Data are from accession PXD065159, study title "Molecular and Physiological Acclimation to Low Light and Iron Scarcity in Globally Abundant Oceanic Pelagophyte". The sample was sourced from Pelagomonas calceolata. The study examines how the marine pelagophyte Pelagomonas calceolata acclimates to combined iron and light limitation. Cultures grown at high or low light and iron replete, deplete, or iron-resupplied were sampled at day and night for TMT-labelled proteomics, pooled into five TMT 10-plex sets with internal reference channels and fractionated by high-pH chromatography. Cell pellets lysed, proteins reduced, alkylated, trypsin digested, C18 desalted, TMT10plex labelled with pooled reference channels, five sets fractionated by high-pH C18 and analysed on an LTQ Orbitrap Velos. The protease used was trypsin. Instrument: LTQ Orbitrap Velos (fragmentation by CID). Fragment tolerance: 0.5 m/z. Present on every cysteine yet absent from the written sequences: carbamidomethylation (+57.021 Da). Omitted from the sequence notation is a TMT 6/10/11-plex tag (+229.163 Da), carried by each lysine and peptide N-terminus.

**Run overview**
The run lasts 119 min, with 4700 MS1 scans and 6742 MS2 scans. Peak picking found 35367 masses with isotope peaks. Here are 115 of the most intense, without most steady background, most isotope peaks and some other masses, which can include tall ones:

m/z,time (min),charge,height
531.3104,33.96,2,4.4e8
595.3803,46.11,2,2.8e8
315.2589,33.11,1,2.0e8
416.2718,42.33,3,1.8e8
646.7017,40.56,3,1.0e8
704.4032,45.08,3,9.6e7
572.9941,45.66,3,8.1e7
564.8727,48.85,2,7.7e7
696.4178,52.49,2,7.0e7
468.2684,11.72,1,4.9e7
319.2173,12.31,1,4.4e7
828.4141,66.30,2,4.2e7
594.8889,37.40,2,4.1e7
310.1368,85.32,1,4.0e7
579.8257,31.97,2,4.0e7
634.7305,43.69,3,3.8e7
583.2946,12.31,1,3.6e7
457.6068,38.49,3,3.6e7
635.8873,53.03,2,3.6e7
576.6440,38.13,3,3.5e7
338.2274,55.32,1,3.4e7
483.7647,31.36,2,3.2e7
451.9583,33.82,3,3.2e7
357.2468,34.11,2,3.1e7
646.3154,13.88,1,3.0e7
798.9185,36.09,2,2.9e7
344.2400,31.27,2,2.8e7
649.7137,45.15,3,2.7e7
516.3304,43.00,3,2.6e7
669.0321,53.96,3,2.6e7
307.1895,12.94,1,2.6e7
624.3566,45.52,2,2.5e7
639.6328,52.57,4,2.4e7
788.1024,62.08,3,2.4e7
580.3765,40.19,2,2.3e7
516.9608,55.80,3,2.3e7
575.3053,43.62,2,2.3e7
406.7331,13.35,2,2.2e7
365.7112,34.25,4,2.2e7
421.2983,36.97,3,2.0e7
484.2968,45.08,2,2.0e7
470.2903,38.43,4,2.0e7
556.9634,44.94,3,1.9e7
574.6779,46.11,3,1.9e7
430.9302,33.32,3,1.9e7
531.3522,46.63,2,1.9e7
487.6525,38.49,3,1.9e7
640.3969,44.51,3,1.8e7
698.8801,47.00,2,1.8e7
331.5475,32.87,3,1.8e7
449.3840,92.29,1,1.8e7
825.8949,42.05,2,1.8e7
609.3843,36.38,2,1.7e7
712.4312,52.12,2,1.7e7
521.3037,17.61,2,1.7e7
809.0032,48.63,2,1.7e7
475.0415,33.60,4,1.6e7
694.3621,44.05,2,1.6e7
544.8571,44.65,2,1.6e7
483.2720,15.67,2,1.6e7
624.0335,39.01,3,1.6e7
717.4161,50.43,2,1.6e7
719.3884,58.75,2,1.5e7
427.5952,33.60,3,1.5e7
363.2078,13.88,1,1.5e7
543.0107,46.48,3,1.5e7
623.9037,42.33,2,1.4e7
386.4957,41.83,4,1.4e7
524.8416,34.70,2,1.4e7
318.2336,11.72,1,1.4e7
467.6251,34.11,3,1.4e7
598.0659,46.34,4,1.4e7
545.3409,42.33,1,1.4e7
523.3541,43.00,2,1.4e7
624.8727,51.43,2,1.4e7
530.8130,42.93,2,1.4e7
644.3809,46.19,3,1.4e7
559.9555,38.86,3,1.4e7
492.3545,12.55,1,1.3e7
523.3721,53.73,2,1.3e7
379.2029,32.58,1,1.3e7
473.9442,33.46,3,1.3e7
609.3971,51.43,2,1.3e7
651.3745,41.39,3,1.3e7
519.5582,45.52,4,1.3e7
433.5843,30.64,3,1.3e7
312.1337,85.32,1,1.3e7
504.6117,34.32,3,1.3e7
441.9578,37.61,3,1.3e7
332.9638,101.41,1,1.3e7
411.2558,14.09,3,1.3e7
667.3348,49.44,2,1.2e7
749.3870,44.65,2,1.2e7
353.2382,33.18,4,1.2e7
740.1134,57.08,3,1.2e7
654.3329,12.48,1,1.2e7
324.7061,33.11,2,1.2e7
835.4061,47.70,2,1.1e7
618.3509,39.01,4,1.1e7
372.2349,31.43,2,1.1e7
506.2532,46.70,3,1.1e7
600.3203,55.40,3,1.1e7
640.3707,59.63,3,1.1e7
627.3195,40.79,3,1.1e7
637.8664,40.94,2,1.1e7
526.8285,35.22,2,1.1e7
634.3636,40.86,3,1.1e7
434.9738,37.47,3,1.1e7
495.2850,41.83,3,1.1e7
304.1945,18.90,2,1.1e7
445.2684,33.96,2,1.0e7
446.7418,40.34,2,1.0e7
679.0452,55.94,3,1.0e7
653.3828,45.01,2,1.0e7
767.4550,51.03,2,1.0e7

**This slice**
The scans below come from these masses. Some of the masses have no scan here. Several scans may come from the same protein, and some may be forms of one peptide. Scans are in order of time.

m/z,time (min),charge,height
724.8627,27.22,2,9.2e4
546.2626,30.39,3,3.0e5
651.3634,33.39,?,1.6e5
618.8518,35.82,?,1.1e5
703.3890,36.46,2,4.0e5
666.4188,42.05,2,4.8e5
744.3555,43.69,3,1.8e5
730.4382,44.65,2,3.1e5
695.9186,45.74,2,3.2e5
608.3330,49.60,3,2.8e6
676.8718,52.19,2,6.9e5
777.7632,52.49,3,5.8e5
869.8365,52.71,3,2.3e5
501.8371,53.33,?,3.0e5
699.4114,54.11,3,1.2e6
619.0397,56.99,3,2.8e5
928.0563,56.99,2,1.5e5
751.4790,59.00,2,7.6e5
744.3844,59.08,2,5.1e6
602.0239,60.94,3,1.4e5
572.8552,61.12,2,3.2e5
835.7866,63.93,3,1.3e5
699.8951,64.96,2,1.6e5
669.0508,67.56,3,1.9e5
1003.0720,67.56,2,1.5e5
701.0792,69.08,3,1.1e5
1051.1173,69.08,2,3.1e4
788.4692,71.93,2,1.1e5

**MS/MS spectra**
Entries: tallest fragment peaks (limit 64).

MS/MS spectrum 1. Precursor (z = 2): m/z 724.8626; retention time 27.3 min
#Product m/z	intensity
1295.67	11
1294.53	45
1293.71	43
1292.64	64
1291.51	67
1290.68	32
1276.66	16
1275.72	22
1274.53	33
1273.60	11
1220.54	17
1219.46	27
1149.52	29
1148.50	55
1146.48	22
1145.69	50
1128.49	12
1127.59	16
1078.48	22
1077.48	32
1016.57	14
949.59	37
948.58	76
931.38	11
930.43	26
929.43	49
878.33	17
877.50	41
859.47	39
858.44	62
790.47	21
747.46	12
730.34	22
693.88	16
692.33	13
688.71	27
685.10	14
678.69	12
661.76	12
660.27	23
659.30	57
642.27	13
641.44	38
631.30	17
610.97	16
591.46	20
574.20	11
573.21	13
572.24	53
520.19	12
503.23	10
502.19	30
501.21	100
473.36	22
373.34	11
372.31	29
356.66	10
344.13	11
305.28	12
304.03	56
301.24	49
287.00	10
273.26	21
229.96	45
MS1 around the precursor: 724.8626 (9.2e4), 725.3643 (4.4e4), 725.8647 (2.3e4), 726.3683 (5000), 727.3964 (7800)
Proposed peptides:
#1 AAEASAQASEER, very high
Source protein: Uncharacterized protein (PCAL00307_LOCUS6528, A0A7S4E5S0)
Fragment assignments: {"b3": 501.21, "y9": 948.58, "b7": 858.44, "b5": 659.30, "y2": 304.03, "y11": 1148.50, "b4": 572.24, "b10": 1145.69, "b8": 929.43, "b1": 301.24, "y8": 877.50, "b7 isotope": 859.47, "b5-H2O": 641.44, "y9 isotope": 949.59, "b11": 1274.53, "y10": 1077.48, "b3 isotope": 502.19, "y11 isotope": 1149.52, "b2": 372.31, "b8 isotope": 930.43, "b5 isotope": 660.27, "y10 isotope": 1078.48, "b11 isotope": 1275.72, "b6": 730.34, "a3": 473.36, "a1": 273.26, "y7": 790.47, "y5": 591.46, "a5": 631.30, "y8 isotope": 878.33, "b10-H2O": 1127.59, "b9": 1016.57, "b4 isotope": 573.21, "b5-H2O isotope": 642.27, "y4": 520.19, "a2": 344.13}

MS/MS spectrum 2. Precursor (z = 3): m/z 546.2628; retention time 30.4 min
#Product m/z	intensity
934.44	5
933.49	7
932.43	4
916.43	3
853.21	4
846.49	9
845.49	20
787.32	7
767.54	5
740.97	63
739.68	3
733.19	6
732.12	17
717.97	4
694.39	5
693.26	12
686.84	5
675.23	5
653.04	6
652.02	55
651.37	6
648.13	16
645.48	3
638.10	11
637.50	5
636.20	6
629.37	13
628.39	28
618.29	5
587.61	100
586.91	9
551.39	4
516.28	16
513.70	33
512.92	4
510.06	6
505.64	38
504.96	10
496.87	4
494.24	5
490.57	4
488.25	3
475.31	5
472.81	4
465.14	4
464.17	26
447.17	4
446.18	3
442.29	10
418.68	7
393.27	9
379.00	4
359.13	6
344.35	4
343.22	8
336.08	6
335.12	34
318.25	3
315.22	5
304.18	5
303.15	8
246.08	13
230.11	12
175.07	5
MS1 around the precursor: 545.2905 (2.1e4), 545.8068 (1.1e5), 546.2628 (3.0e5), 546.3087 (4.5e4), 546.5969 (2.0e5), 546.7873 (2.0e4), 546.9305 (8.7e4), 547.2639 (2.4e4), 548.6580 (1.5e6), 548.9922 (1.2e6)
Proposed peptides:
#1 IVADRCGGDECR, very high
Source protein: Gfo/Idh/MocA-like oxidoreductase N-terminal domain-containing protein (PCAL00307_LOCUS3694, A0A7S4E429)
Fragment assignments: {"b9^2": 587.61, "b10^2": 652.02, "y8^2": 505.64, "y2": 335.12, "b4": 628.39, "y3": 464.17, "b11^2": 732.12, "y11^2": 648.13, "b4 isotope": 629.37, "y6": 693.26, "b2": 442.29, "b1": 343.22, "y5": 636.20, "y6 isotope": 694.39, "y1": 175.07, "y5-H2O": 618.29, "y6-H2O": 675.23, "a1": 315.22, "y7": 853.21, "y3-NH3": 447.17, "y3 isotope": 465.14, "b6^2": 472.81, "y3-H2O": 446.18}

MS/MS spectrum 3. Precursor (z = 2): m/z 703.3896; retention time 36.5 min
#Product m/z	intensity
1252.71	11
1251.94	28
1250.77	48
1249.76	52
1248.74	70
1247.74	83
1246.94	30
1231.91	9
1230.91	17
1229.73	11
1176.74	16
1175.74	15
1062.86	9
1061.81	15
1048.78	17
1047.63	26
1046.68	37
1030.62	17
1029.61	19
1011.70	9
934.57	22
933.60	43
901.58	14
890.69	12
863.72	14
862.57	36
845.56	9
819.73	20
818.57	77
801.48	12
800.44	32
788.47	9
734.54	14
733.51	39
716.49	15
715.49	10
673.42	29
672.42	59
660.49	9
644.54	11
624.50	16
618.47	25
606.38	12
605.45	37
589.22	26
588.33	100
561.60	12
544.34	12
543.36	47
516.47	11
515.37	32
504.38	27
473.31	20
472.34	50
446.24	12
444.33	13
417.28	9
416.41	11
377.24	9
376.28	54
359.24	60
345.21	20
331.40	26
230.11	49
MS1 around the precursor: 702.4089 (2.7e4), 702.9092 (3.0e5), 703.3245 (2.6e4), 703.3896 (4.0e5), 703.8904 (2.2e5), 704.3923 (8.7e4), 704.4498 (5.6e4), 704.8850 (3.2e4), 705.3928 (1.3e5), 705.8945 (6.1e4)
Proposed peptides:
#1 DAGDLSGGQK, very high
Source protein: ABC transporter domain-containing protein (PECAL_6P09020, A0A8J2X747)
Fragment assignments: {"b4": 588.33, "y6": 818.57, "y1": 376.28, "y3-H2O": 543.36, "y7": 933.60, "y2": 504.38, "b4 isotope": 589.22, "y4": 618.47, "y7 isotope": 934.57, "b3": 473.31, "b1": 345.21, "y6 isotope": 819.73, "b2": 416.41, "y1 isotope": 377.24, "b6": 788.47, "b7": 845.56}

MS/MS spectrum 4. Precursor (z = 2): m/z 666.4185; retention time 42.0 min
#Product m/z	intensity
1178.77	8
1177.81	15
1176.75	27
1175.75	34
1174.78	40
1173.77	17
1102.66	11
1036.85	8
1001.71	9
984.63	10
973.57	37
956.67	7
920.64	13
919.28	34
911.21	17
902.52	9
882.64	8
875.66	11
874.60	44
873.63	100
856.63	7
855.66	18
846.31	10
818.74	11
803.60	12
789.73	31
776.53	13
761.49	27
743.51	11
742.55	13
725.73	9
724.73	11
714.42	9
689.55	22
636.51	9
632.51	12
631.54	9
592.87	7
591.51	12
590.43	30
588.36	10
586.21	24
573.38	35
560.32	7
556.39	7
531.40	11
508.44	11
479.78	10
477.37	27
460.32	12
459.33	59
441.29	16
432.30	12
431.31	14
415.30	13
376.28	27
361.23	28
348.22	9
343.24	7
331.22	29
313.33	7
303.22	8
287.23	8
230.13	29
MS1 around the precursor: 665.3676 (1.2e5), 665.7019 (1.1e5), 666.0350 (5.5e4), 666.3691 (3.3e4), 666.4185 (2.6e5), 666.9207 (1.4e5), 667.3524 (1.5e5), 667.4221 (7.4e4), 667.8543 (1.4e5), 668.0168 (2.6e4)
Proposed peptides:
#1 TQPSVLTK, very high
Source protein: 2-oxoglutarate dehydrogenase, mitochondrial (PECAL_3P28870, A0A8J2WZW8)
Fragment assignments: {"y6": 873.63, "b2": 459.33, "y6 isotope": 874.60, "y3-NH3": 573.38, "y3": 590.43, "b1": 331.22, "y1": 376.28, "y2": 477.37, "y4": 689.55, "b6": 855.66, "b2-H2O": 441.29, "a2": 431.31, "b5": 742.55, "y5": 776.53, "y3 isotope": 591.51, "y7-NH3": 984.63, "y7": 1001.71, "a1": 303.22, "b7": 956.67, "b3": 556.39}

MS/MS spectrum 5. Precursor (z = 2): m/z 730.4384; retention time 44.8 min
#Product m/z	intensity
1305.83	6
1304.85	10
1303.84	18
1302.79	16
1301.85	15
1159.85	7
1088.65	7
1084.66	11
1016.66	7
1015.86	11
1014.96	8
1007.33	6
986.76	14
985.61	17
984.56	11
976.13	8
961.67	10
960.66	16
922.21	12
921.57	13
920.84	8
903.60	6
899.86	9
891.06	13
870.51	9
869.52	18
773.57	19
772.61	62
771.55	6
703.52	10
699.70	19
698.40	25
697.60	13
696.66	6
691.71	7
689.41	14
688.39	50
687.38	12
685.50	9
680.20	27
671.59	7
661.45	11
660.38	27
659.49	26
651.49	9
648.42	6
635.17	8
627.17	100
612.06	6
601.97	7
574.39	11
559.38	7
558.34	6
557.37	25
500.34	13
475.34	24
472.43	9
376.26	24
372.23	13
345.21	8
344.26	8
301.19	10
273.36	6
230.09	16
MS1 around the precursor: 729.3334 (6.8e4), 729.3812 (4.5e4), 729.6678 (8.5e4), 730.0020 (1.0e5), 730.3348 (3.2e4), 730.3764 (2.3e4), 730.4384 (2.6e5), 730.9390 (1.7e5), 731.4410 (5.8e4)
Proposed peptides:
#1 AAQGMPTVVK, very high
Source protein: T-complex protein 1 subunit alpha (PECAL_6P09820, A0A8J2X4R9)
Fragment assignments: {"y5": 772.61, "b5": 688.39, "a5": 660.38, "b4": 557.37, "y2": 475.34, "y1": 376.26, "y5 isotope": 773.57, "b7-NH3": 869.52, "b8": 985.61, "y7": 960.66, "b5 isotope": 689.41, "b3": 500.34, "b2": 372.23, "y3": 574.39, "b9": 1084.66, "b1": 301.19, "y7 isotope": 961.67, "b7-NH3 isotope": 870.51, "a3": 472.43, "a2": 344.26, "y9": 1159.85, "y8": 1088.65, "a1": 273.36, "y6": 903.60, "b4 isotope": 558.34}

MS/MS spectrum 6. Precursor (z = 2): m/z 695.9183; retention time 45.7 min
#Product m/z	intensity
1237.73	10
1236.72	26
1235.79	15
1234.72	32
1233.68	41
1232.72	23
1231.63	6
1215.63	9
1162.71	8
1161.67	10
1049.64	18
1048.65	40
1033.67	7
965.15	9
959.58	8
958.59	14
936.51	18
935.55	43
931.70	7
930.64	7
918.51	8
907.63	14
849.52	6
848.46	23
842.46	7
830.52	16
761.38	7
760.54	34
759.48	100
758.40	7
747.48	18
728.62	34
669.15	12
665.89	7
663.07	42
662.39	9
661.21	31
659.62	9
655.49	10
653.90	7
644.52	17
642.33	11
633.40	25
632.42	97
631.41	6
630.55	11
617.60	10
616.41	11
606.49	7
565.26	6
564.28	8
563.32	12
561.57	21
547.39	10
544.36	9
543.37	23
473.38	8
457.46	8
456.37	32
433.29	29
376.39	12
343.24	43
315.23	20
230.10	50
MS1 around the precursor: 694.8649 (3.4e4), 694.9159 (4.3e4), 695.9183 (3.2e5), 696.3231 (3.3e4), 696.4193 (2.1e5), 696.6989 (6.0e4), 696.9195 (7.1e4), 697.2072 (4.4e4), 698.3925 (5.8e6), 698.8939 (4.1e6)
Proposed peptides:
#1 LLSTDAQGK, very high
Source protein: O-methyltransferase C-terminal domain-containing protein (PECAL_1P33860, A0A8J2SC14)
Fragment assignments: {"b5": 759.48, "y4": 632.42, "b1": 343.24, "y7": 935.55, "y8": 1048.65, "b5 isotope": 760.54, "b2": 456.37, "y2": 433.29, "y4 isotope": 633.40, "y6": 848.46, "b3": 543.37, "a1": 315.23, "y5": 747.48, "y8 isotope": 1049.64, "y7 isotope": 936.51, "b4": 644.52, "b6": 830.52, "b7": 958.59, "y1": 376.39, "a4": 616.41, "b7 isotope": 959.58, "b2 isotope": 457.46, "y7-NH3": 918.51, "a7": 930.64, "y6 isotope": 849.52}

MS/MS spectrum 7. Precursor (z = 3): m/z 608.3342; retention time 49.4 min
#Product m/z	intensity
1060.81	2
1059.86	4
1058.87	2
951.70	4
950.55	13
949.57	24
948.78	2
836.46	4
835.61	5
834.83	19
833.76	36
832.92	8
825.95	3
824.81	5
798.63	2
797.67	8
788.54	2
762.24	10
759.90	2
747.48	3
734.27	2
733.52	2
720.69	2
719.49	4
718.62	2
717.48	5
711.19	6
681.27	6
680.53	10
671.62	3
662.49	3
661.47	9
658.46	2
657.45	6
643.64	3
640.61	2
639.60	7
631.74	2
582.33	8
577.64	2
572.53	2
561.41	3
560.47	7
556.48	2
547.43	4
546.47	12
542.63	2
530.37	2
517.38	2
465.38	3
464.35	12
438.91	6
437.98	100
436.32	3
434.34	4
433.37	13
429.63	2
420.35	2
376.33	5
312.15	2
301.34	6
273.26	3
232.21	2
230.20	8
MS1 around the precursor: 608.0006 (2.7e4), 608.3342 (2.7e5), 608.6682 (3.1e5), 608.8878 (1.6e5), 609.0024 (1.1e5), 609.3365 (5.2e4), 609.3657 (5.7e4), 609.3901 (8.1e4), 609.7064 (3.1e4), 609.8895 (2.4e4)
Proposed peptides:
#1 AYPWSDGRDLGK, very high
Source protein: Cation-transporting P-type ATPase N-terminal domain-containing protein (PECAL_6P04890, A0A8J2T1N8)
Fragment assignments: {"y6^2": 437.98, "b6": 949.57, "y2": 433.37, "b6 isotope": 950.55, "b2": 464.35, "y3": 546.47, "y10^2": 680.53, "y11^2": 762.24, "y4": 661.47, "b9^2": 639.60, "b1": 301.34, "y1": 376.33, "y2 isotope": 434.34, "y3 isotope": 547.43, "a4": 719.49, "b4": 747.48, "y4 isotope": 662.49, "a2": 436.32, "b2 isotope": 465.38, "a1": 273.26}

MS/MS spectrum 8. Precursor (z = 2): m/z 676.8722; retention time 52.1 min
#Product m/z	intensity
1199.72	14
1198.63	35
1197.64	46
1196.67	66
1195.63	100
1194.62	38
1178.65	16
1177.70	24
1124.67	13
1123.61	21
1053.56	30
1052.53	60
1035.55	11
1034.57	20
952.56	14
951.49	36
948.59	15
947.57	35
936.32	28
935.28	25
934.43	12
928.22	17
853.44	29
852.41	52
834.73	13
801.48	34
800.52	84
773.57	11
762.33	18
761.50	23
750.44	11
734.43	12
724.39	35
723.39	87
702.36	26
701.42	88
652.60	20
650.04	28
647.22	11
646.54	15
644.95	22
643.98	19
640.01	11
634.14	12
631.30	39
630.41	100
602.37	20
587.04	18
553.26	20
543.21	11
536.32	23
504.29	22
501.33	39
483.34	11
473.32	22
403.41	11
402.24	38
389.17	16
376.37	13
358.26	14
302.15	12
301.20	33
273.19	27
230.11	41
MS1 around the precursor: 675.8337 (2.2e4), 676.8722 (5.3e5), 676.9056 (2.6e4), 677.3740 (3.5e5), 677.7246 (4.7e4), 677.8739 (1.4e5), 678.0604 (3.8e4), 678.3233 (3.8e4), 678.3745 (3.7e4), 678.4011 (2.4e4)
Proposed peptides:
#1 ATVEAVFSGSR, very high
Source protein: TNase-like domain-containing protein (PECAL_3P26700, A0A8J2SHG7)
Fragment assignments: {"b4": 630.41, "b5": 701.42, "y7": 723.39, "b6": 800.52, "y10": 1052.53, "y8": 852.41, "b3": 501.33, "b4 isotope": 631.30, "b2": 402.24, "y9": 951.49, "y7 isotope": 724.39, "b7": 947.57, "b6 isotope": 801.48, "b1": 301.20, "y10 isotope": 1053.56, "y8 isotope": 853.44, "a1": 273.19, "b5 isotope": 702.36, "a3": 473.32, "y5": 553.26, "a4": 602.37, "b8": 1034.57, "y4-NH3": 389.17, "b7 isotope": 948.59, "y9 isotope": 952.56, "y9-NH3": 934.43, "b2 isotope": 403.41, "b3-H2O": 483.34}

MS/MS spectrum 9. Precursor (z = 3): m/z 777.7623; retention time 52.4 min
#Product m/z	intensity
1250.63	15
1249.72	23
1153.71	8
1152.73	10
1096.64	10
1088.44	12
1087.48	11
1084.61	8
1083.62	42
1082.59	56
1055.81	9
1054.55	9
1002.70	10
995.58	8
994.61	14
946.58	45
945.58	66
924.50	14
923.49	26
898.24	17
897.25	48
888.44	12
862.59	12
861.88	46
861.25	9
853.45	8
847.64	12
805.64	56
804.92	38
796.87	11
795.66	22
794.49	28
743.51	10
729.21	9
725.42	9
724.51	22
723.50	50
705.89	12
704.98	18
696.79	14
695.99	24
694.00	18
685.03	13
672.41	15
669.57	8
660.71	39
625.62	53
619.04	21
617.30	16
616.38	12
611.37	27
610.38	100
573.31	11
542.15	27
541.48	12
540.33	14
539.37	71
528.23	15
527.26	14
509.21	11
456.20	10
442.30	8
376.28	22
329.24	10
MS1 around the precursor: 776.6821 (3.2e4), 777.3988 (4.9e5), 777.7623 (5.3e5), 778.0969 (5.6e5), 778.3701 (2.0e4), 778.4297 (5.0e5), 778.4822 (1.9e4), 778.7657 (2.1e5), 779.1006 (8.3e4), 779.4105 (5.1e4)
Proposed peptides:
#1 VIMVTGDHPGTAEAIAYK, very high
Source protein: Cation-transporting P-type ATPase N-terminal domain-containing protein (PECAL_6P04890, A0A8J2T1N8)
Fragment assignments: {"y3": 610.38, "y2": 539.37, "b7 or y16^2": 945.58, "b8": 1082.59, "y10^2": 625.62, "y4": 723.50, "b16^2": 897.25, "b15^2": 861.88, "b8 isotope": 1083.62, "b14^2": 804.92, "y5": 794.49, "y3 isotope": 611.37, "y6": 923.49, "b12-H2O^2": 695.99, "y10": 1249.72, "y4 isotope": 724.51, "y1": 376.28, "b10^2": 619.04, "b12^2": 704.98, "y11^2": 694.00, "y10 isotope": 1250.63, "b4": 672.41, "y6 isotope": 924.50, "y2 isotope": 540.33, "y7": 994.61, "b3": 573.31, "b1": 329.24, "y9": 1152.73, "a8": 1054.55, "y7 isotope": 995.58, "y9 isotope": 1153.71, "b11^2": 669.57, "b2": 442.30}

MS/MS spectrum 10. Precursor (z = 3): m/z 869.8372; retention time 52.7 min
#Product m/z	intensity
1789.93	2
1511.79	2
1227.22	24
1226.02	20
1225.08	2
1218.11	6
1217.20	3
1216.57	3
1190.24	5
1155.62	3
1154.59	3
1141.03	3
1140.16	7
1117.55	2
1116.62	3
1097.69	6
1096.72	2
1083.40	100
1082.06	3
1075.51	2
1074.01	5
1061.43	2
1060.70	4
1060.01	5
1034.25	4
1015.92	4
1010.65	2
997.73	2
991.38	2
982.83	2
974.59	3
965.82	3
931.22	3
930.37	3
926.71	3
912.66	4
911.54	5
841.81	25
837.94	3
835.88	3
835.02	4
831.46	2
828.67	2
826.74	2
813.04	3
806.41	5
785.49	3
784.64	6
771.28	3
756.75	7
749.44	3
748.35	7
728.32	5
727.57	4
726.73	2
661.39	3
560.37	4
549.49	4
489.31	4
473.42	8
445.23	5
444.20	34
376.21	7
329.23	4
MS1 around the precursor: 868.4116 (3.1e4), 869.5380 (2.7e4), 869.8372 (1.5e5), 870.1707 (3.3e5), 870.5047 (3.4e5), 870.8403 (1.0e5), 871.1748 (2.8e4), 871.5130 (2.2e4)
Proposed peptides:
#1 VDPSQQLVKNEYSTALK, very high
Source protein: PH domain-containing protein (PCAL00307_LOCUS4653, A0A7S4E408)
Fragment assignments: {"b2": 444.20, "y5": 748.35, "y16^2": 1140.16, "y1": 376.21, "b10^2": 784.64, "b2 isotope": 445.23, "a5": 728.32, "b15^2": 1060.01, "y6": 911.54, "y2": 489.31, "b9^2": 727.57, "y3": 560.37, "b1": 329.23, "y14^2": 1034.25, "y5 isotope": 749.44, "y8": 1154.59, "b16^2": 1116.62, "y12^2": 926.71, "b12^2": 930.37, "y4": 661.39, "y9": 1511.79}

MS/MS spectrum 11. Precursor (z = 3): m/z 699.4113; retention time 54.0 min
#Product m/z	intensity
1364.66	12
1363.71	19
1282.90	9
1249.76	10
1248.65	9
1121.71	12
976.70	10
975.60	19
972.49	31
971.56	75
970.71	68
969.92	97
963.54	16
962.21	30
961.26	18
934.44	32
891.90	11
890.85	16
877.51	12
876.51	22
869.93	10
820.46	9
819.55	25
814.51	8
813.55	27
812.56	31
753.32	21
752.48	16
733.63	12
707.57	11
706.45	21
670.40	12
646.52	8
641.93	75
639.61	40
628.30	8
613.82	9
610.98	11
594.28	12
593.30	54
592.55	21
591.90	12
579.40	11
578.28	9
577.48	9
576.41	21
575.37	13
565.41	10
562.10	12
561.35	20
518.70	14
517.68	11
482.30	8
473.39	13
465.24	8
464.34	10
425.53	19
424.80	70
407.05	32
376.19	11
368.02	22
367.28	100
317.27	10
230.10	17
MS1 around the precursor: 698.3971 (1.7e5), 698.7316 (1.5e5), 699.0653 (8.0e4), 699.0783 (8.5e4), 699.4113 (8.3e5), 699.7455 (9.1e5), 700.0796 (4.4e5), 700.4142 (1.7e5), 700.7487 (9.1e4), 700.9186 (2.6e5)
Proposed peptides:
#1 SFEIIGVSADDKK, very high
Source protein: STAS domain-containing protein (PECAL_3P07470, A0A8J2SH83)
Fragment assignments: {"y2^2": 367.28, "y3^2": 424.80, "b3": 593.30, "y8^2": 639.61, "b5": 819.55, "b6": 876.51, "b4": 706.45, "y6^2": 561.35, "b11": 1363.71, "b7": 975.60, "y12^2": 890.85, "y4": 963.54, "y10^2": 752.48, "b3-H2O": 575.37, "y2": 733.63, "b11 isotope": 1364.66, "b6 isotope": 877.51, "y6": 1121.71, "b3 isotope": 594.28, "y1": 376.19, "y7^2": 610.98, "b4 isotope": 707.57, "b7 isotope": 976.70, "a3": 565.41, "b1": 317.27, "b2": 464.34, "b10": 1248.65, "b5 isotope": 820.46, "y4^2": 482.30}

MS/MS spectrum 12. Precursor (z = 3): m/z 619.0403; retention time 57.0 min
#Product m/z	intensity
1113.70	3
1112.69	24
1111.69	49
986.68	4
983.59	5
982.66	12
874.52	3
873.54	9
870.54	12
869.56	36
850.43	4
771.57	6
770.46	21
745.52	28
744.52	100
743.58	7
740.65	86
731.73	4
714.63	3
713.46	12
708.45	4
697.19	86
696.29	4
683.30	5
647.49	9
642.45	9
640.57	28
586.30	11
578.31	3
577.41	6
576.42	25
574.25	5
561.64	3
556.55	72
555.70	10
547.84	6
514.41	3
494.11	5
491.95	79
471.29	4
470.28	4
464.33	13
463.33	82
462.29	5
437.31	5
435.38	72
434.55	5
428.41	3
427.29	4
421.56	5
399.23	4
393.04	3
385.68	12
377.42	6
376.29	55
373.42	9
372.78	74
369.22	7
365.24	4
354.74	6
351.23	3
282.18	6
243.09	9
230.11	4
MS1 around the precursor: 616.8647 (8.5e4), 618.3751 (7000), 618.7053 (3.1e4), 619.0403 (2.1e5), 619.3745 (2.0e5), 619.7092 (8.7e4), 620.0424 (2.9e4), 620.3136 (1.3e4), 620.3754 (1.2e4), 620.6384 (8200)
Proposed peptides:
#1 NNLAAGVLEPAISK, very high
Source protein: T-complex protein 1 subunit alpha (PECAL_6P09820, A0A8J2X4R9)
Fragment assignments: {"y5": 744.52, "b13^2": 740.65, "b12^2": 697.19, "y2": 463.33, "b8^2": 491.95, "y5^2": 372.78, "b7^2": 435.38, "b9^2": 556.55, "y1": 376.29, "b9": 1111.69, "b7": 869.56, "y5 isotope": 745.52, "b11^2": 640.57, "y3": 576.42, "b9 isotope": 1112.69, "b6": 770.46, "y2 isotope": 464.33, "b8": 982.66, "b7 isotope": 870.54, "b5": 713.46, "y6": 873.54, "y4": 647.49, "b4": 642.45, "y1 isotope": 377.42, "b6 isotope": 771.57, "y3 isotope": 577.41, "b8 isotope": 983.59, "y6^2": 437.31, "y7": 986.68, "y6 isotope": 874.52, "b5 isotope": 714.63}

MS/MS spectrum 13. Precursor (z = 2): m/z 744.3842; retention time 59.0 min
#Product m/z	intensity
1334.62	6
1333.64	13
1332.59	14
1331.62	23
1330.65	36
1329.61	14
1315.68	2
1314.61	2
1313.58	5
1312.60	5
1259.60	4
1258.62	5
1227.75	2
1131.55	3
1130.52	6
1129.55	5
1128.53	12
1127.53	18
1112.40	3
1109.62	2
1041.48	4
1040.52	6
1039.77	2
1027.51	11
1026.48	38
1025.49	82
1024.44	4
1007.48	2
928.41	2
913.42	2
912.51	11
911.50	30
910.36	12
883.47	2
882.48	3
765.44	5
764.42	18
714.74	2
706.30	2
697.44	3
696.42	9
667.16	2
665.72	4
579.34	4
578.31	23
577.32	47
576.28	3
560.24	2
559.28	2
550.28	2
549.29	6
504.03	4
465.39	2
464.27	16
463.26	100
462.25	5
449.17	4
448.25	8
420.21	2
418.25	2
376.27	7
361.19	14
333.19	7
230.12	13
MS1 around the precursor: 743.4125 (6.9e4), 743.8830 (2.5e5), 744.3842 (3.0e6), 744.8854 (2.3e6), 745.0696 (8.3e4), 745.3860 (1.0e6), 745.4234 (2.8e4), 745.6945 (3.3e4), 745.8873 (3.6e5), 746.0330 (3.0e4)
Proposed peptides:
#1 MSEFWDSK, very high
Source protein: Cation-transporting P-type ATPase N-terminal domain-containing protein (PECAL_6P04890, A0A8J2T1N8)
Fragment assignments: {"y2": 463.26, "b6": 1025.49, "b3": 577.32, "b6 isotope": 1026.48, "y5": 911.50, "y3": 578.31, "y7": 1127.53, "y4": 764.42, "y2 isotope": 464.27, "b1": 361.19, "y7 isotope": 1128.53, "b5": 910.36, "y5 isotope": 912.51, "a4": 696.42, "b2": 448.25, "y1": 376.27, "a1": 333.19, "a3": 549.29, "y6": 1040.52, "y4 isotope": 765.44, "y3 isotope": 579.34, "y6 isotope": 1041.48, "b7": 1112.40, "a5": 882.48, "a2": 420.21, "b3-H2O": 559.28, "b6-H2O": 1007.48, "y7-H2O": 1109.62, "b4-H2O": 706.30}

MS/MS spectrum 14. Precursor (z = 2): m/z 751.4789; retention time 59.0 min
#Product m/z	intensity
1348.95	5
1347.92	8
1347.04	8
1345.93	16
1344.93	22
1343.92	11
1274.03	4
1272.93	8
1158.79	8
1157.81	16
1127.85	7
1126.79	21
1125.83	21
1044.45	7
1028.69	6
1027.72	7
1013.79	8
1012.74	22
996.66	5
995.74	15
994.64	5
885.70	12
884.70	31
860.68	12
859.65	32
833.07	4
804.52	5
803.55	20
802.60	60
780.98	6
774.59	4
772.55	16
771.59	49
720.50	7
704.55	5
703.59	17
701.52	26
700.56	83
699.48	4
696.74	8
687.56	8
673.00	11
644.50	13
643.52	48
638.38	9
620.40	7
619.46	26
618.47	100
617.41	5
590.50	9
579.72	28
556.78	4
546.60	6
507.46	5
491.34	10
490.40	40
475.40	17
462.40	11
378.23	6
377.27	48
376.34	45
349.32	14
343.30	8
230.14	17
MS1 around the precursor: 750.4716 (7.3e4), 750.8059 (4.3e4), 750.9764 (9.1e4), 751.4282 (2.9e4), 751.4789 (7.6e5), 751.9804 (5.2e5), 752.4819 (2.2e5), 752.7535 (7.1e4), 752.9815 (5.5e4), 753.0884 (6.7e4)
Proposed peptides:
#1 FIQLAGPAVK, very high
Source protein: STAS domain-containing protein (PECAL_3P07470, A0A8J2SH83)
Fragment assignments: {"b3": 618.47, "y5": 700.56, "b5": 802.60, "y6": 771.59, "b1": 377.27, "y4": 643.52, "y1": 376.34, "b2": 490.40, "b6": 859.65, "y7": 884.70, "b3 isotope": 619.46, "y5 isotope": 701.52, "y8": 1012.74, "y9": 1125.83, "b9": 1126.79, "b5 isotope": 803.55, "y2": 475.40, "a4": 703.59, "y6 isotope": 772.55, "y8-NH3": 995.74, "a1": 349.32, "y4 isotope": 644.50, "b6 isotope": 860.68, "y7 isotope": 885.70, "a2": 462.40, "b2 isotope": 491.34, "a3": 590.50, "y8 isotope": 1013.79, "b8": 1027.72, "b9 isotope": 1127.85, "b1 isotope": 378.23, "y3": 546.60, "b8 isotope": 1028.69, "y8-H2O": 994.64, "y8-NH3 isotope": 996.66, "a5": 774.59}

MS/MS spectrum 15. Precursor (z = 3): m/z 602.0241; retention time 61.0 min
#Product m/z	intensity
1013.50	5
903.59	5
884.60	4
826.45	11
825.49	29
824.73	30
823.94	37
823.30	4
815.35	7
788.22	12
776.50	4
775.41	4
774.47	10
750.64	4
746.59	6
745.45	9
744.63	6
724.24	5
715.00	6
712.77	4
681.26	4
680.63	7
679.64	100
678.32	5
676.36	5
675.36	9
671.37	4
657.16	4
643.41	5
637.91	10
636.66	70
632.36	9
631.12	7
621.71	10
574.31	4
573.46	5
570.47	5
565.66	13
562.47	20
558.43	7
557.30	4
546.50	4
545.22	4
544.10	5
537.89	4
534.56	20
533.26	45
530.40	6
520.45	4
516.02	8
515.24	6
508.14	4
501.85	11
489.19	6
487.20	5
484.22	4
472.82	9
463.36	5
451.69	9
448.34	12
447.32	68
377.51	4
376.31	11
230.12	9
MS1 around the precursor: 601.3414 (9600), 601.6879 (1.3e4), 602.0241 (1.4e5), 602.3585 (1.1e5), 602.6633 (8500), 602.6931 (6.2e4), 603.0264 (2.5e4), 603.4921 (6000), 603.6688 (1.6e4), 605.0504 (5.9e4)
Proposed peptides:
#1 STDVLREVLDAK, very high
Source protein: Signal recognition particle receptor subunit alpha homolog (PCAL00307_LOCUS15534, A0A7S4A0S0)
Fragment assignments: {"b10^2": 679.64, "y9^2": 636.66, "y2": 447.32, "b3": 533.26, "y3": 562.47, "b8^2": 565.66, "y2 isotope": 448.34, "y1": 376.31, "b9^2": 621.71, "y5": 774.47, "y4": 675.36, "b5": 745.45, "b4": 632.36, "b7^2": 516.02, "y7^2": 530.40, "b3-H2O": 515.24, "y11^2": 744.63, "b11^2": 715.00, "y6": 903.59, "y4 isotope": 676.36, "b7-NH3": 1013.50, "y5 isotope": 775.41}

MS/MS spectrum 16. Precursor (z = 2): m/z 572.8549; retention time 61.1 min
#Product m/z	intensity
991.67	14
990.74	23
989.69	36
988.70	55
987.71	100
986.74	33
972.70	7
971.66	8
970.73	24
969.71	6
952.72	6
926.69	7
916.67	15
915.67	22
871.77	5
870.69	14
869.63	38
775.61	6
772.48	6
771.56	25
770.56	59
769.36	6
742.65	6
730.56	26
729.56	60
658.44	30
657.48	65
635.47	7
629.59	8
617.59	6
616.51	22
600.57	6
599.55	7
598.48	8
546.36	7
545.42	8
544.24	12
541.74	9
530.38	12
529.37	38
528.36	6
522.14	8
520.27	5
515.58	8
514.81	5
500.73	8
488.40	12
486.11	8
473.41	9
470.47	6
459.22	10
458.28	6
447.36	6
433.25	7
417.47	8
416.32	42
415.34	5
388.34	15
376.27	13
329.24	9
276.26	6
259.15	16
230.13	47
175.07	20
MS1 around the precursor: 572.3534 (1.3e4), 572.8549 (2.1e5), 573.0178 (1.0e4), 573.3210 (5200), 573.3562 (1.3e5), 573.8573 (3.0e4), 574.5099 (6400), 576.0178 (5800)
Proposed peptides:
#1 WLQIVTR, very high
Source protein: PH domain-containing protein (PCAL00307_LOCUS4653, A0A7S4E408)
Fragment assignments: {"b3": 657.48, "y6": 729.56, "b4": 770.56, "b1": 416.32, "b5": 869.63, "b2": 529.37, "b3 isotope": 658.44, "y6 isotope": 730.56, "b4 isotope": 771.56, "b6": 970.73, "y5": 616.51, "y1": 175.07, "y2-NH3": 259.15, "a1": 388.34, "b5 isotope": 870.69, "y4": 488.40, "b2 isotope": 530.38, "b1 isotope": 417.47, "b6 isotope": 971.66, "y5-H2O": 598.48, "a3": 629.59, "a4": 742.65, "y4-H2O": 470.47, "b6-H2O": 952.72, "y5 isotope": 617.59, "y2": 276.26}

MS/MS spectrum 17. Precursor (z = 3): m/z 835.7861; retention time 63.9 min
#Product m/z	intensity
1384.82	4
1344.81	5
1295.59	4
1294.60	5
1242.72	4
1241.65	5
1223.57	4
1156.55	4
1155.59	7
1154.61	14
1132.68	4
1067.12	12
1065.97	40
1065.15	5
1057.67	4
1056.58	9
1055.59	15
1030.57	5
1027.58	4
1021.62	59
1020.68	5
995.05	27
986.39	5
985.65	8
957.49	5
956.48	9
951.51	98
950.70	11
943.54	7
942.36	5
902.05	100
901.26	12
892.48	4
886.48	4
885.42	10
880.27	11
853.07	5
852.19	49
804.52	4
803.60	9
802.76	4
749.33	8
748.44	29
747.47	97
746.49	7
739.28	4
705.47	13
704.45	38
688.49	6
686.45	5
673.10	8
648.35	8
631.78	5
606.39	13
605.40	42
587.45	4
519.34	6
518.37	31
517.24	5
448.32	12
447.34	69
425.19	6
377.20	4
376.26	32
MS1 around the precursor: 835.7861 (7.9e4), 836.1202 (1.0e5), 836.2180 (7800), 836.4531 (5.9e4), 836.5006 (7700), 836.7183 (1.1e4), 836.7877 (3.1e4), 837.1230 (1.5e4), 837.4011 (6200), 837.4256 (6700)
Proposed peptides:
#1 SSLMVPVCQLGDDAVVSAAK, very high
Source protein: T-complex protein 1 subunit alpha (PECAL_6P09820, A0A8J2X4R9)
Fragment assignments: {"b5": 747.47, "y2": 447.34, "b14^2": 852.19, "y4": 605.40, "b19^2": 1065.97, "y5": 704.45, "y1": 376.26, "y3": 518.37, "b5 isotope": 748.44, "y4 isotope": 606.39, "y5 isotope": 705.47, "y2 isotope": 448.32, "b15^2": 901.26, "y15^2": 880.27, "y6": 803.60, "b10^2": 673.10, "b4": 648.35, "b17-H2O^2": 985.65, "b7": 943.54, "y3 isotope": 519.34, "y5-H2O": 686.45, "b10": 1344.81, "b3": 517.24, "y1 isotope": 377.20, "y6 isotope": 804.52, "b15-H2O^2": 892.48, "y4-H2O": 587.45}

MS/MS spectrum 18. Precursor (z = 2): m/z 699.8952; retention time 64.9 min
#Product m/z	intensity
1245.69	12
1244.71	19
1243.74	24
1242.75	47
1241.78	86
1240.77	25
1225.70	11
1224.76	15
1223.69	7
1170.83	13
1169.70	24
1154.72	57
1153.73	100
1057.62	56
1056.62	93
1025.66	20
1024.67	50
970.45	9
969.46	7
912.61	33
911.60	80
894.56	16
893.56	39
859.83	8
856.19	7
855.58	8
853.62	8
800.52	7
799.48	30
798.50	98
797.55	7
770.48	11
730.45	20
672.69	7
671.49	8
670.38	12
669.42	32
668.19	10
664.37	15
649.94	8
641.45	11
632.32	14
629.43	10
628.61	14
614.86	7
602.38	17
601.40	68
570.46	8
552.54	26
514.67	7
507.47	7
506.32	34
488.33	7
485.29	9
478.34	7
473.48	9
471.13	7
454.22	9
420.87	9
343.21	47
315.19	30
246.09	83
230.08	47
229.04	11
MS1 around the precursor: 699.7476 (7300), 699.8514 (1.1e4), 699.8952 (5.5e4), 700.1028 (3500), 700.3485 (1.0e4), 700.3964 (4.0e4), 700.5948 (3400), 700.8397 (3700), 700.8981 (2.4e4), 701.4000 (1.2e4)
Proposed peptides:
#1 IYYELLEAR, very high
Source protein: 2-oxoglutarate dehydrogenase, mitochondrial (PECAL_3P28870, A0A8J2WZW8)
Fragment assignments: {"b7": 1153.73, "b4": 798.50, "y8": 1056.62, "y2": 246.09, "b5": 911.60, "y5": 601.40, "b7 isotope": 1154.72, "y8 isotope": 1057.62, "b6": 1024.67, "b1": 343.21, "y7": 893.56, "b2": 506.32, "b5 isotope": 912.61, "b3": 669.42, "a1": 315.19, "b4 isotope": 799.48, "b6 isotope": 1025.66, "y6": 730.45, "y5 isotope": 602.38, "y7 isotope": 894.56, "b8": 1224.76, "b3 isotope": 670.38, "a3": 641.45, "a4": 770.48, "b8 isotope": 1225.70, "a2": 478.34, "b2 isotope": 507.47}

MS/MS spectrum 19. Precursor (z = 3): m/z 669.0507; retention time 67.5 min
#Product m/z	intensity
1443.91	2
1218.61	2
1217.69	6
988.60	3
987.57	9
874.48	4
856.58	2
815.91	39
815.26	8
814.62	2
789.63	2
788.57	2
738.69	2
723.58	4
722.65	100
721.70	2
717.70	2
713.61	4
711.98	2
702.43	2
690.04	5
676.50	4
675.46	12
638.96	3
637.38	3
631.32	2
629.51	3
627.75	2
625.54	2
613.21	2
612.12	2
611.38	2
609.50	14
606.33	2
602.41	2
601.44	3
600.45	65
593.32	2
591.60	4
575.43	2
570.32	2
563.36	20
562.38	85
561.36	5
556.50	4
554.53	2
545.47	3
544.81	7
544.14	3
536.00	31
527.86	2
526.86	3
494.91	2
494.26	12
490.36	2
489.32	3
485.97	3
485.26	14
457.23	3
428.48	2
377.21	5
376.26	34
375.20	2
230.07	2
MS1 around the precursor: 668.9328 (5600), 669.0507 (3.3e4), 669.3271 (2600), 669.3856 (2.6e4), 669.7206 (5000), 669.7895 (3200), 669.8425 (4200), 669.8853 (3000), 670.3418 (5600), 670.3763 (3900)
Proposed peptides:
#1 VQGDGSTITEILWK, very high
Source protein: Cation-transporting P-type ATPase N-terminal domain-containing protein (PECAL_6P04890, A0A8J2T1N8)
Fragment assignments: {"b12^2": 722.65, "y2": 562.38, "b10-H2O^2": 600.45, "b13^2": 815.91, "y1": 376.26, "b9-H2O^2": 536.00, "y2 isotope": 563.36, "b8-H2O^2": 485.26, "b10^2": 609.50, "y3": 675.46, "b8^2": 494.26, "b8": 987.57, "b9^2": 544.81, "b10": 1217.69, "y1 isotope": 377.21, "y3 isotope": 676.50, "b7": 874.48, "b12-H2O^2": 713.61, "b8 isotope": 988.60, "b2": 457.23, "b4": 629.51, "b10 isotope": 1218.61, "y4": 788.57, "b12": 1443.91}

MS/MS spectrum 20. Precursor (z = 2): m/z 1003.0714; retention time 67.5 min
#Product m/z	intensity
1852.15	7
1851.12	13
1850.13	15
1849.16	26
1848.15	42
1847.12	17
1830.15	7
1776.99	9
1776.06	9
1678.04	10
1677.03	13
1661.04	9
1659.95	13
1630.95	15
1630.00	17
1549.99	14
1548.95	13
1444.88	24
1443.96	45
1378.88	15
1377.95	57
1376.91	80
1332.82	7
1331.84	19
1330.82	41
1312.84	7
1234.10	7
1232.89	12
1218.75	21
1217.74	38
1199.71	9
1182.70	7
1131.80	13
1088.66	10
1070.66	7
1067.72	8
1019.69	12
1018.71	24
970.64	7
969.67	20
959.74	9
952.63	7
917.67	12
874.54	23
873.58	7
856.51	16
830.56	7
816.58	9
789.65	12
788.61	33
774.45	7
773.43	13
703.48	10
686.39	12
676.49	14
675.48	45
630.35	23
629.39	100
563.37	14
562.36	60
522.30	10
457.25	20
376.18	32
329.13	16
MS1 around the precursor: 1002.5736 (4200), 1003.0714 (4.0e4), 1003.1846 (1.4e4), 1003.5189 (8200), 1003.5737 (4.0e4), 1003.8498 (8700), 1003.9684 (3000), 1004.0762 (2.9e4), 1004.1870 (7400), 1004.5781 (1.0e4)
The same neutral mass as scan 19, at another charge and at about the same time. Recurring here: scan 19's b4, b7, b10, b12, y1, y2, y3 and y4.
Proposed peptides:
#1 VQGDGSTITEILWK, very high
Source protein: Cation-transporting P-type ATPase N-terminal domain-containing protein (PECAL_6P04890, A0A8J2T1N8)
Fragment assignments: {"b4": 629.39, "y10": 1376.91, "y2": 562.36, "y10 isotope": 1377.95, "y3": 675.48, "b12": 1443.96, "b11": 1330.82, "b10": 1217.74, "y4": 788.61, "y1": 376.18, "b12 isotope": 1444.88, "y6": 1018.71, "b7": 874.54, "b4 isotope": 630.35, "b10 isotope": 1218.75, "b2": 457.25, "b8-H2O": 969.67, "b11 isotope": 1331.84, "b13": 1630.00, "b7-H2O": 856.51, "b13 isotope": 1630.95, "y2 isotope": 563.37, "y3 isotope": 676.49, "y12 isotope": 1549.99, "y13": 1677.03, "y7": 1131.80, "y12": 1548.95, "b6": 773.43, "y13-NH3": 1659.95, "y8": 1232.89, "y4 isotope": 789.65, "y5": 917.67, "y6 isotope": 1019.69, "b5": 686.39, "y13 isotope": 1678.04, "b9": 1088.66, "b10-H2O": 1199.71, "y13-NH3 isotope": 1661.04, "b11-H2O": 1312.84, "b6 isotope": 774.45, "b9-H2O": 1070.66}

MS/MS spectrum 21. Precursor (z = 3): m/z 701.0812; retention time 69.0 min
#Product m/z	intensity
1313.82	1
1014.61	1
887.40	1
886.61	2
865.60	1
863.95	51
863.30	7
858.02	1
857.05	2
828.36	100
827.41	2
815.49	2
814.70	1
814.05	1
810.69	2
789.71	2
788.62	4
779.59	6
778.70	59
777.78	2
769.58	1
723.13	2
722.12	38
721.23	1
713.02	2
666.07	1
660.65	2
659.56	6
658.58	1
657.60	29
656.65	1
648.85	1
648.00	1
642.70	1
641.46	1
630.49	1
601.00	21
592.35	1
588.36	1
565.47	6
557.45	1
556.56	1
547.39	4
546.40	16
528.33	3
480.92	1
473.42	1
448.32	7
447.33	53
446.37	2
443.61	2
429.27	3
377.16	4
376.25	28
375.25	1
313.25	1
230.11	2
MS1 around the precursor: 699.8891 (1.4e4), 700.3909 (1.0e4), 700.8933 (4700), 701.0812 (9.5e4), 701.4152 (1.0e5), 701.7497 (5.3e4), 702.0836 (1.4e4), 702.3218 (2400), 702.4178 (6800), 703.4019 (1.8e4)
Proposed peptides:
#1 TLSVNAAQDAIELVAK, very high
Source protein: T-complex protein 1 subunit alpha (PECAL_6P09820, A0A8J2X4R9)
Fragment assignments: {"b14^2": 828.36, "b13^2": 778.70, "y2": 447.33, "b15^2": 863.95, "b12^2": 722.12, "b11^2": 657.60, "y1": 376.25, "b10^2": 601.00, "y3": 546.40, "y2 isotope": 448.32, "b9^2": 565.47, "y4": 659.56, "y1 isotope": 377.16, "y5": 788.62, "y3 isotope": 547.39, "y3-H2O": 528.33, "y2-H2O": 429.27, "b6": 815.49, "y4 isotope": 660.65, "y5 isotope": 789.71, "b8": 1014.61}

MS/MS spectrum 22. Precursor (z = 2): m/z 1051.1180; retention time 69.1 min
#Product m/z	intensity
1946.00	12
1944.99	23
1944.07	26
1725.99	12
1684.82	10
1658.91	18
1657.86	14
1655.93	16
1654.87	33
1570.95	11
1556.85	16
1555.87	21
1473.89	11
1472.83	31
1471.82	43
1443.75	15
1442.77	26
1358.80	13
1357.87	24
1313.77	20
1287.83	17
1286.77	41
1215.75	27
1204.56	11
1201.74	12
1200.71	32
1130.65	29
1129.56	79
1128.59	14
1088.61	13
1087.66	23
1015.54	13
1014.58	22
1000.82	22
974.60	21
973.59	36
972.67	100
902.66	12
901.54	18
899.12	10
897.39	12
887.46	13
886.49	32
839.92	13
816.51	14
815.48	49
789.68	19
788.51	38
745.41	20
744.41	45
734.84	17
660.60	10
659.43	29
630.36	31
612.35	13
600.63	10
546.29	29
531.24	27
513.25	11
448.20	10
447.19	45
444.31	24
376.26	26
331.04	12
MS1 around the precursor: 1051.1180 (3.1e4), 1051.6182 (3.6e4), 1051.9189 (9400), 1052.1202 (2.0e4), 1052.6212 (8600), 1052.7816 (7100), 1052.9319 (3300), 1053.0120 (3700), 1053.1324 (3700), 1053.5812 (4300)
The same neutral mass as scan 21, at another charge and at about the same time. Recurring here: scan 21's b6, b8, y1, y2, y3, y4 and y5.
Proposed peptides:
#1 TLSVNAAQDAIELVAK, very high
Source protein: T-complex protein 1 subunit alpha (PECAL_6P09820, A0A8J2X4R9)
Fragment assignments: {"y7": 972.67, "b9": 1129.56, "b6": 815.48, "y2": 447.19, "b5": 744.41, "y12": 1471.82, "y10": 1286.77, "y5": 788.51, "y7 isotope": 973.59, "b14": 1654.87, "b7": 886.49, "b10": 1200.71, "b4": 630.36, "y12 isotope": 1472.83, "b9 isotope": 1130.65, "y4": 659.43, "y3": 546.29, "b3": 531.24, "y9": 1215.75, "b12": 1442.77, "y1": 376.26, "b2": 444.31, "y11": 1357.87, "y8": 1087.66, "b8": 1014.58, "b13": 1555.87, "b11": 1313.77, "b5 isotope": 745.41, "y5 isotope": 789.68, "y6": 901.54, "y10 isotope": 1287.83, "b14 isotope": 1655.93, "b13 isotope": 1556.85, "b12 isotope": 1443.75, "b6 isotope": 816.51, "y14": 1657.86, "b8 isotope": 1015.54, "y11 isotope": 1358.80, "y8 isotope": 1088.61, "b7 isotope": 887.46, "b4-H2O": 612.35, "b15": 1725.99, "b10 isotope": 1201.74, "y6 isotope": 902.66, "y13": 1570.95, "b3-H2O": 513.25, "y4 isotope": 660.60, "y2 isotope": 448.20}

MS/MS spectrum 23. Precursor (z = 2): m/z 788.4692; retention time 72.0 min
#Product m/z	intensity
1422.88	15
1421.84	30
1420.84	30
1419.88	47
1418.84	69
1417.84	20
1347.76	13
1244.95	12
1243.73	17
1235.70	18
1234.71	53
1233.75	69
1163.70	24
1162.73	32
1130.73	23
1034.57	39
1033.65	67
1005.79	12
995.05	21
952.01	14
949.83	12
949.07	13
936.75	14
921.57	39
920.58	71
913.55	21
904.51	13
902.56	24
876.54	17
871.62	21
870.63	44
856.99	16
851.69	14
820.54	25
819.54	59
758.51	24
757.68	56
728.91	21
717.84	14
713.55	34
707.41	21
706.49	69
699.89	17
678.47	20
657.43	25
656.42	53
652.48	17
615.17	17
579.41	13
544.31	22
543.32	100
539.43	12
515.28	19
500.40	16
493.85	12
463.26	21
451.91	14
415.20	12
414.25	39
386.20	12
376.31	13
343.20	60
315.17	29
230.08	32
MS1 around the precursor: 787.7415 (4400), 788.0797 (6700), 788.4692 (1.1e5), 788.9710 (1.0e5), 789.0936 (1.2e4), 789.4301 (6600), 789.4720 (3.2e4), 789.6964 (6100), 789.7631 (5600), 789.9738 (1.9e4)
Proposed peptides:
#1 LAEYLTPLLSAR, very high
Source protein: Gfo/Idh/MocA-like oxidoreductase N-terminal domain-containing protein (PCAL00307_LOCUS3694, A0A7S4E429)
Fragment assignments: {"b3": 543.32, "b6": 920.58, "b4": 706.49, "y11": 1233.75, "y9": 1033.65, "b1": 343.20, "b5": 819.54, "y7": 757.68, "y6": 656.42, "y11 isotope": 1234.71, "y8": 870.63, "b6 isotope": 921.57, "b2": 414.25, "y9 isotope": 1034.57, "y10": 1162.73, "y3-H2O or a1": 315.17, "b5 isotope": 820.54, "y6 isotope": 657.43, "y10 isotope": 1163.70, "y7 isotope": 758.51, "b6-H2O": 902.56, "b8": 1130.73, "b3 isotope": 544.31, "y8 isotope": 871.62, "b4 isotope": 707.41, "a4": 678.47, "a3": 515.28, "b9": 1243.73, "b2 isotope": 415.20, "a2": 386.20}

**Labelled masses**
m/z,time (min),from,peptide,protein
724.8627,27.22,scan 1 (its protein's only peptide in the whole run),AAEASAQASEER,Uncharacterized protein (A0A7S4E5S0) (rests on one peptide)
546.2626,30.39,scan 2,IVADRCGGDECR,Gfo/Idh/MocA-like oxidoreductase N-terminal domain-containing protein (A0A7S4E429)
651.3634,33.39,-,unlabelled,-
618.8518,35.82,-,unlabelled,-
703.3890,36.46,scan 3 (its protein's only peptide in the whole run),DAGDLSGGQK,ABC transporter domain-containing protein (A0A8J2X747) (rests on one peptide)
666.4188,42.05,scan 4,TQPSVLTK,"2-oxoglutarate dehydrogenase, mitochondrial (A0A8J2WZW8)"
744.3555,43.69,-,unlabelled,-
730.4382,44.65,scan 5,AAQGMPTVVK,T-complex protein 1 subunit alpha (A0A8J2X4R9)
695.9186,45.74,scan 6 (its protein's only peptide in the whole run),LLSTDAQGK,O-methyltransferase C-terminal domain-containing protein (A0A8J2SC14) (rests on one peptide)
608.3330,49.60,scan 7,AYPWSDGRDLGK,Cation-transporting P-type ATPase N-terminal domain-containing protein (A0A8J2T1N8)
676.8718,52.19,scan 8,ATVEAVFSGSR,TNase-like domain-containing protein (A0A8J2SHG7)
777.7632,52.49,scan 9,VIMVTGDHPGTAEAIAYK,Cation-transporting P-type ATPase N-terminal domain-containing protein (A0A8J2T1N8)
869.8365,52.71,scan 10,VDPSQQLVKNEYSTALK,PH domain-containing protein (A0A7S4E408)
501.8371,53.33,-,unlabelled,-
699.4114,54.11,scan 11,SFEIIGVSADDKK,STAS domain-containing protein (A0A8J2SH83)
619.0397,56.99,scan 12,NNLAAGVLEPAISK,T-complex protein 1 subunit alpha (A0A8J2X4R9)
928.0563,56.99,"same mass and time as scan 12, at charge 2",NNLAAGVLEPAISK,T-complex protein 1 subunit alpha (A0A8J2X4R9)
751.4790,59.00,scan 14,FIQLAGPAVK,STAS domain-containing protein (A0A8J2SH83)
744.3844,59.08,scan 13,MSEFWDSK,Cation-transporting P-type ATPase N-terminal domain-containing protein (A0A8J2T1N8)
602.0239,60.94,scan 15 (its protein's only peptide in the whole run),STDVLREVLDAK,Signal recognition particle receptor subunit alpha homolog (A0A7S4A0S0) (rests on one peptide)
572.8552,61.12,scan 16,WLQIVTR,PH domain-containing protein (A0A7S4E408)
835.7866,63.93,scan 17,SSLMVPVCQLGDDAVVSAAK,T-complex protein 1 subunit alpha (A0A8J2X4R9)
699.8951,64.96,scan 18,IYYELLEAR,"2-oxoglutarate dehydrogenase, mitochondrial (A0A8J2WZW8)"
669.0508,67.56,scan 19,VQGDGSTITEILWK,Cation-transporting P-type ATPase N-terminal domain-containing protein (A0A8J2T1N8)
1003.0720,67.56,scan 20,VQGDGSTITEILWK,Cation-transporting P-type ATPase N-terminal domain-containing protein (A0A8J2T1N8)
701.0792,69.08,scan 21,TLSVNAAQDAIELVAK,T-complex protein 1 subunit alpha (A0A8J2X4R9)
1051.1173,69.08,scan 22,TLSVNAAQDAIELVAK,T-complex protein 1 subunit alpha (A0A8J2X4R9)
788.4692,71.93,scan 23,LAEYLTPLLSAR,Gfo/Idh/MocA-like oxidoreductase N-terminal domain-containing protein (A0A7S4E429)

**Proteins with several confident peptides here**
- Scans 2 and 23: 2 peptides of Gfo/Idh/MocA-like oxidoreductase N-terminal domain-containing protein (PCAL00307_LOCUS3694, A0A7S4E429). These scans cover residues 347-358 and 435-446 of its 448 residues.
- Scans 4 and 18: 2 peptides of 2-oxoglutarate dehydrogenase, mitochondrial (PECAL_3P28870, A0A8J2WZW8). These scans cover residues 520-527 and 896-904 of its 1036 residues.
- Scans 5, 12, 17, 21 and 22: 4 peptides of T-complex protein 1 subunit alpha (PECAL_6P09820, A0A8J2X4R9). These scans cover residues 133-152, 220-229, 450-465 and 496-509 of its 538 residues.
- Scans 7, 9, 13, 19 and 20: 4 peptides of Cation-transporting P-type ATPase N-terminal domain-containing protein (PECAL_6P04890, A0A8J2T1N8). These scans cover residues 445-458, 597-608, 681-698 and 1107-1114 of its 1532 residues.
- Scans 10 and 16: 2 peptides of PH domain-containing protein (PCAL00307_LOCUS4653, A0A7S4E408). These scans cover residues 510-516 and 538-554 of its 1024 residues.
- Scans 11 and 14: 2 peptides of STAS domain-containing protein (PECAL_3P07470, A0A8J2SH83). These scans cover residues 578-600 of its 640 residues.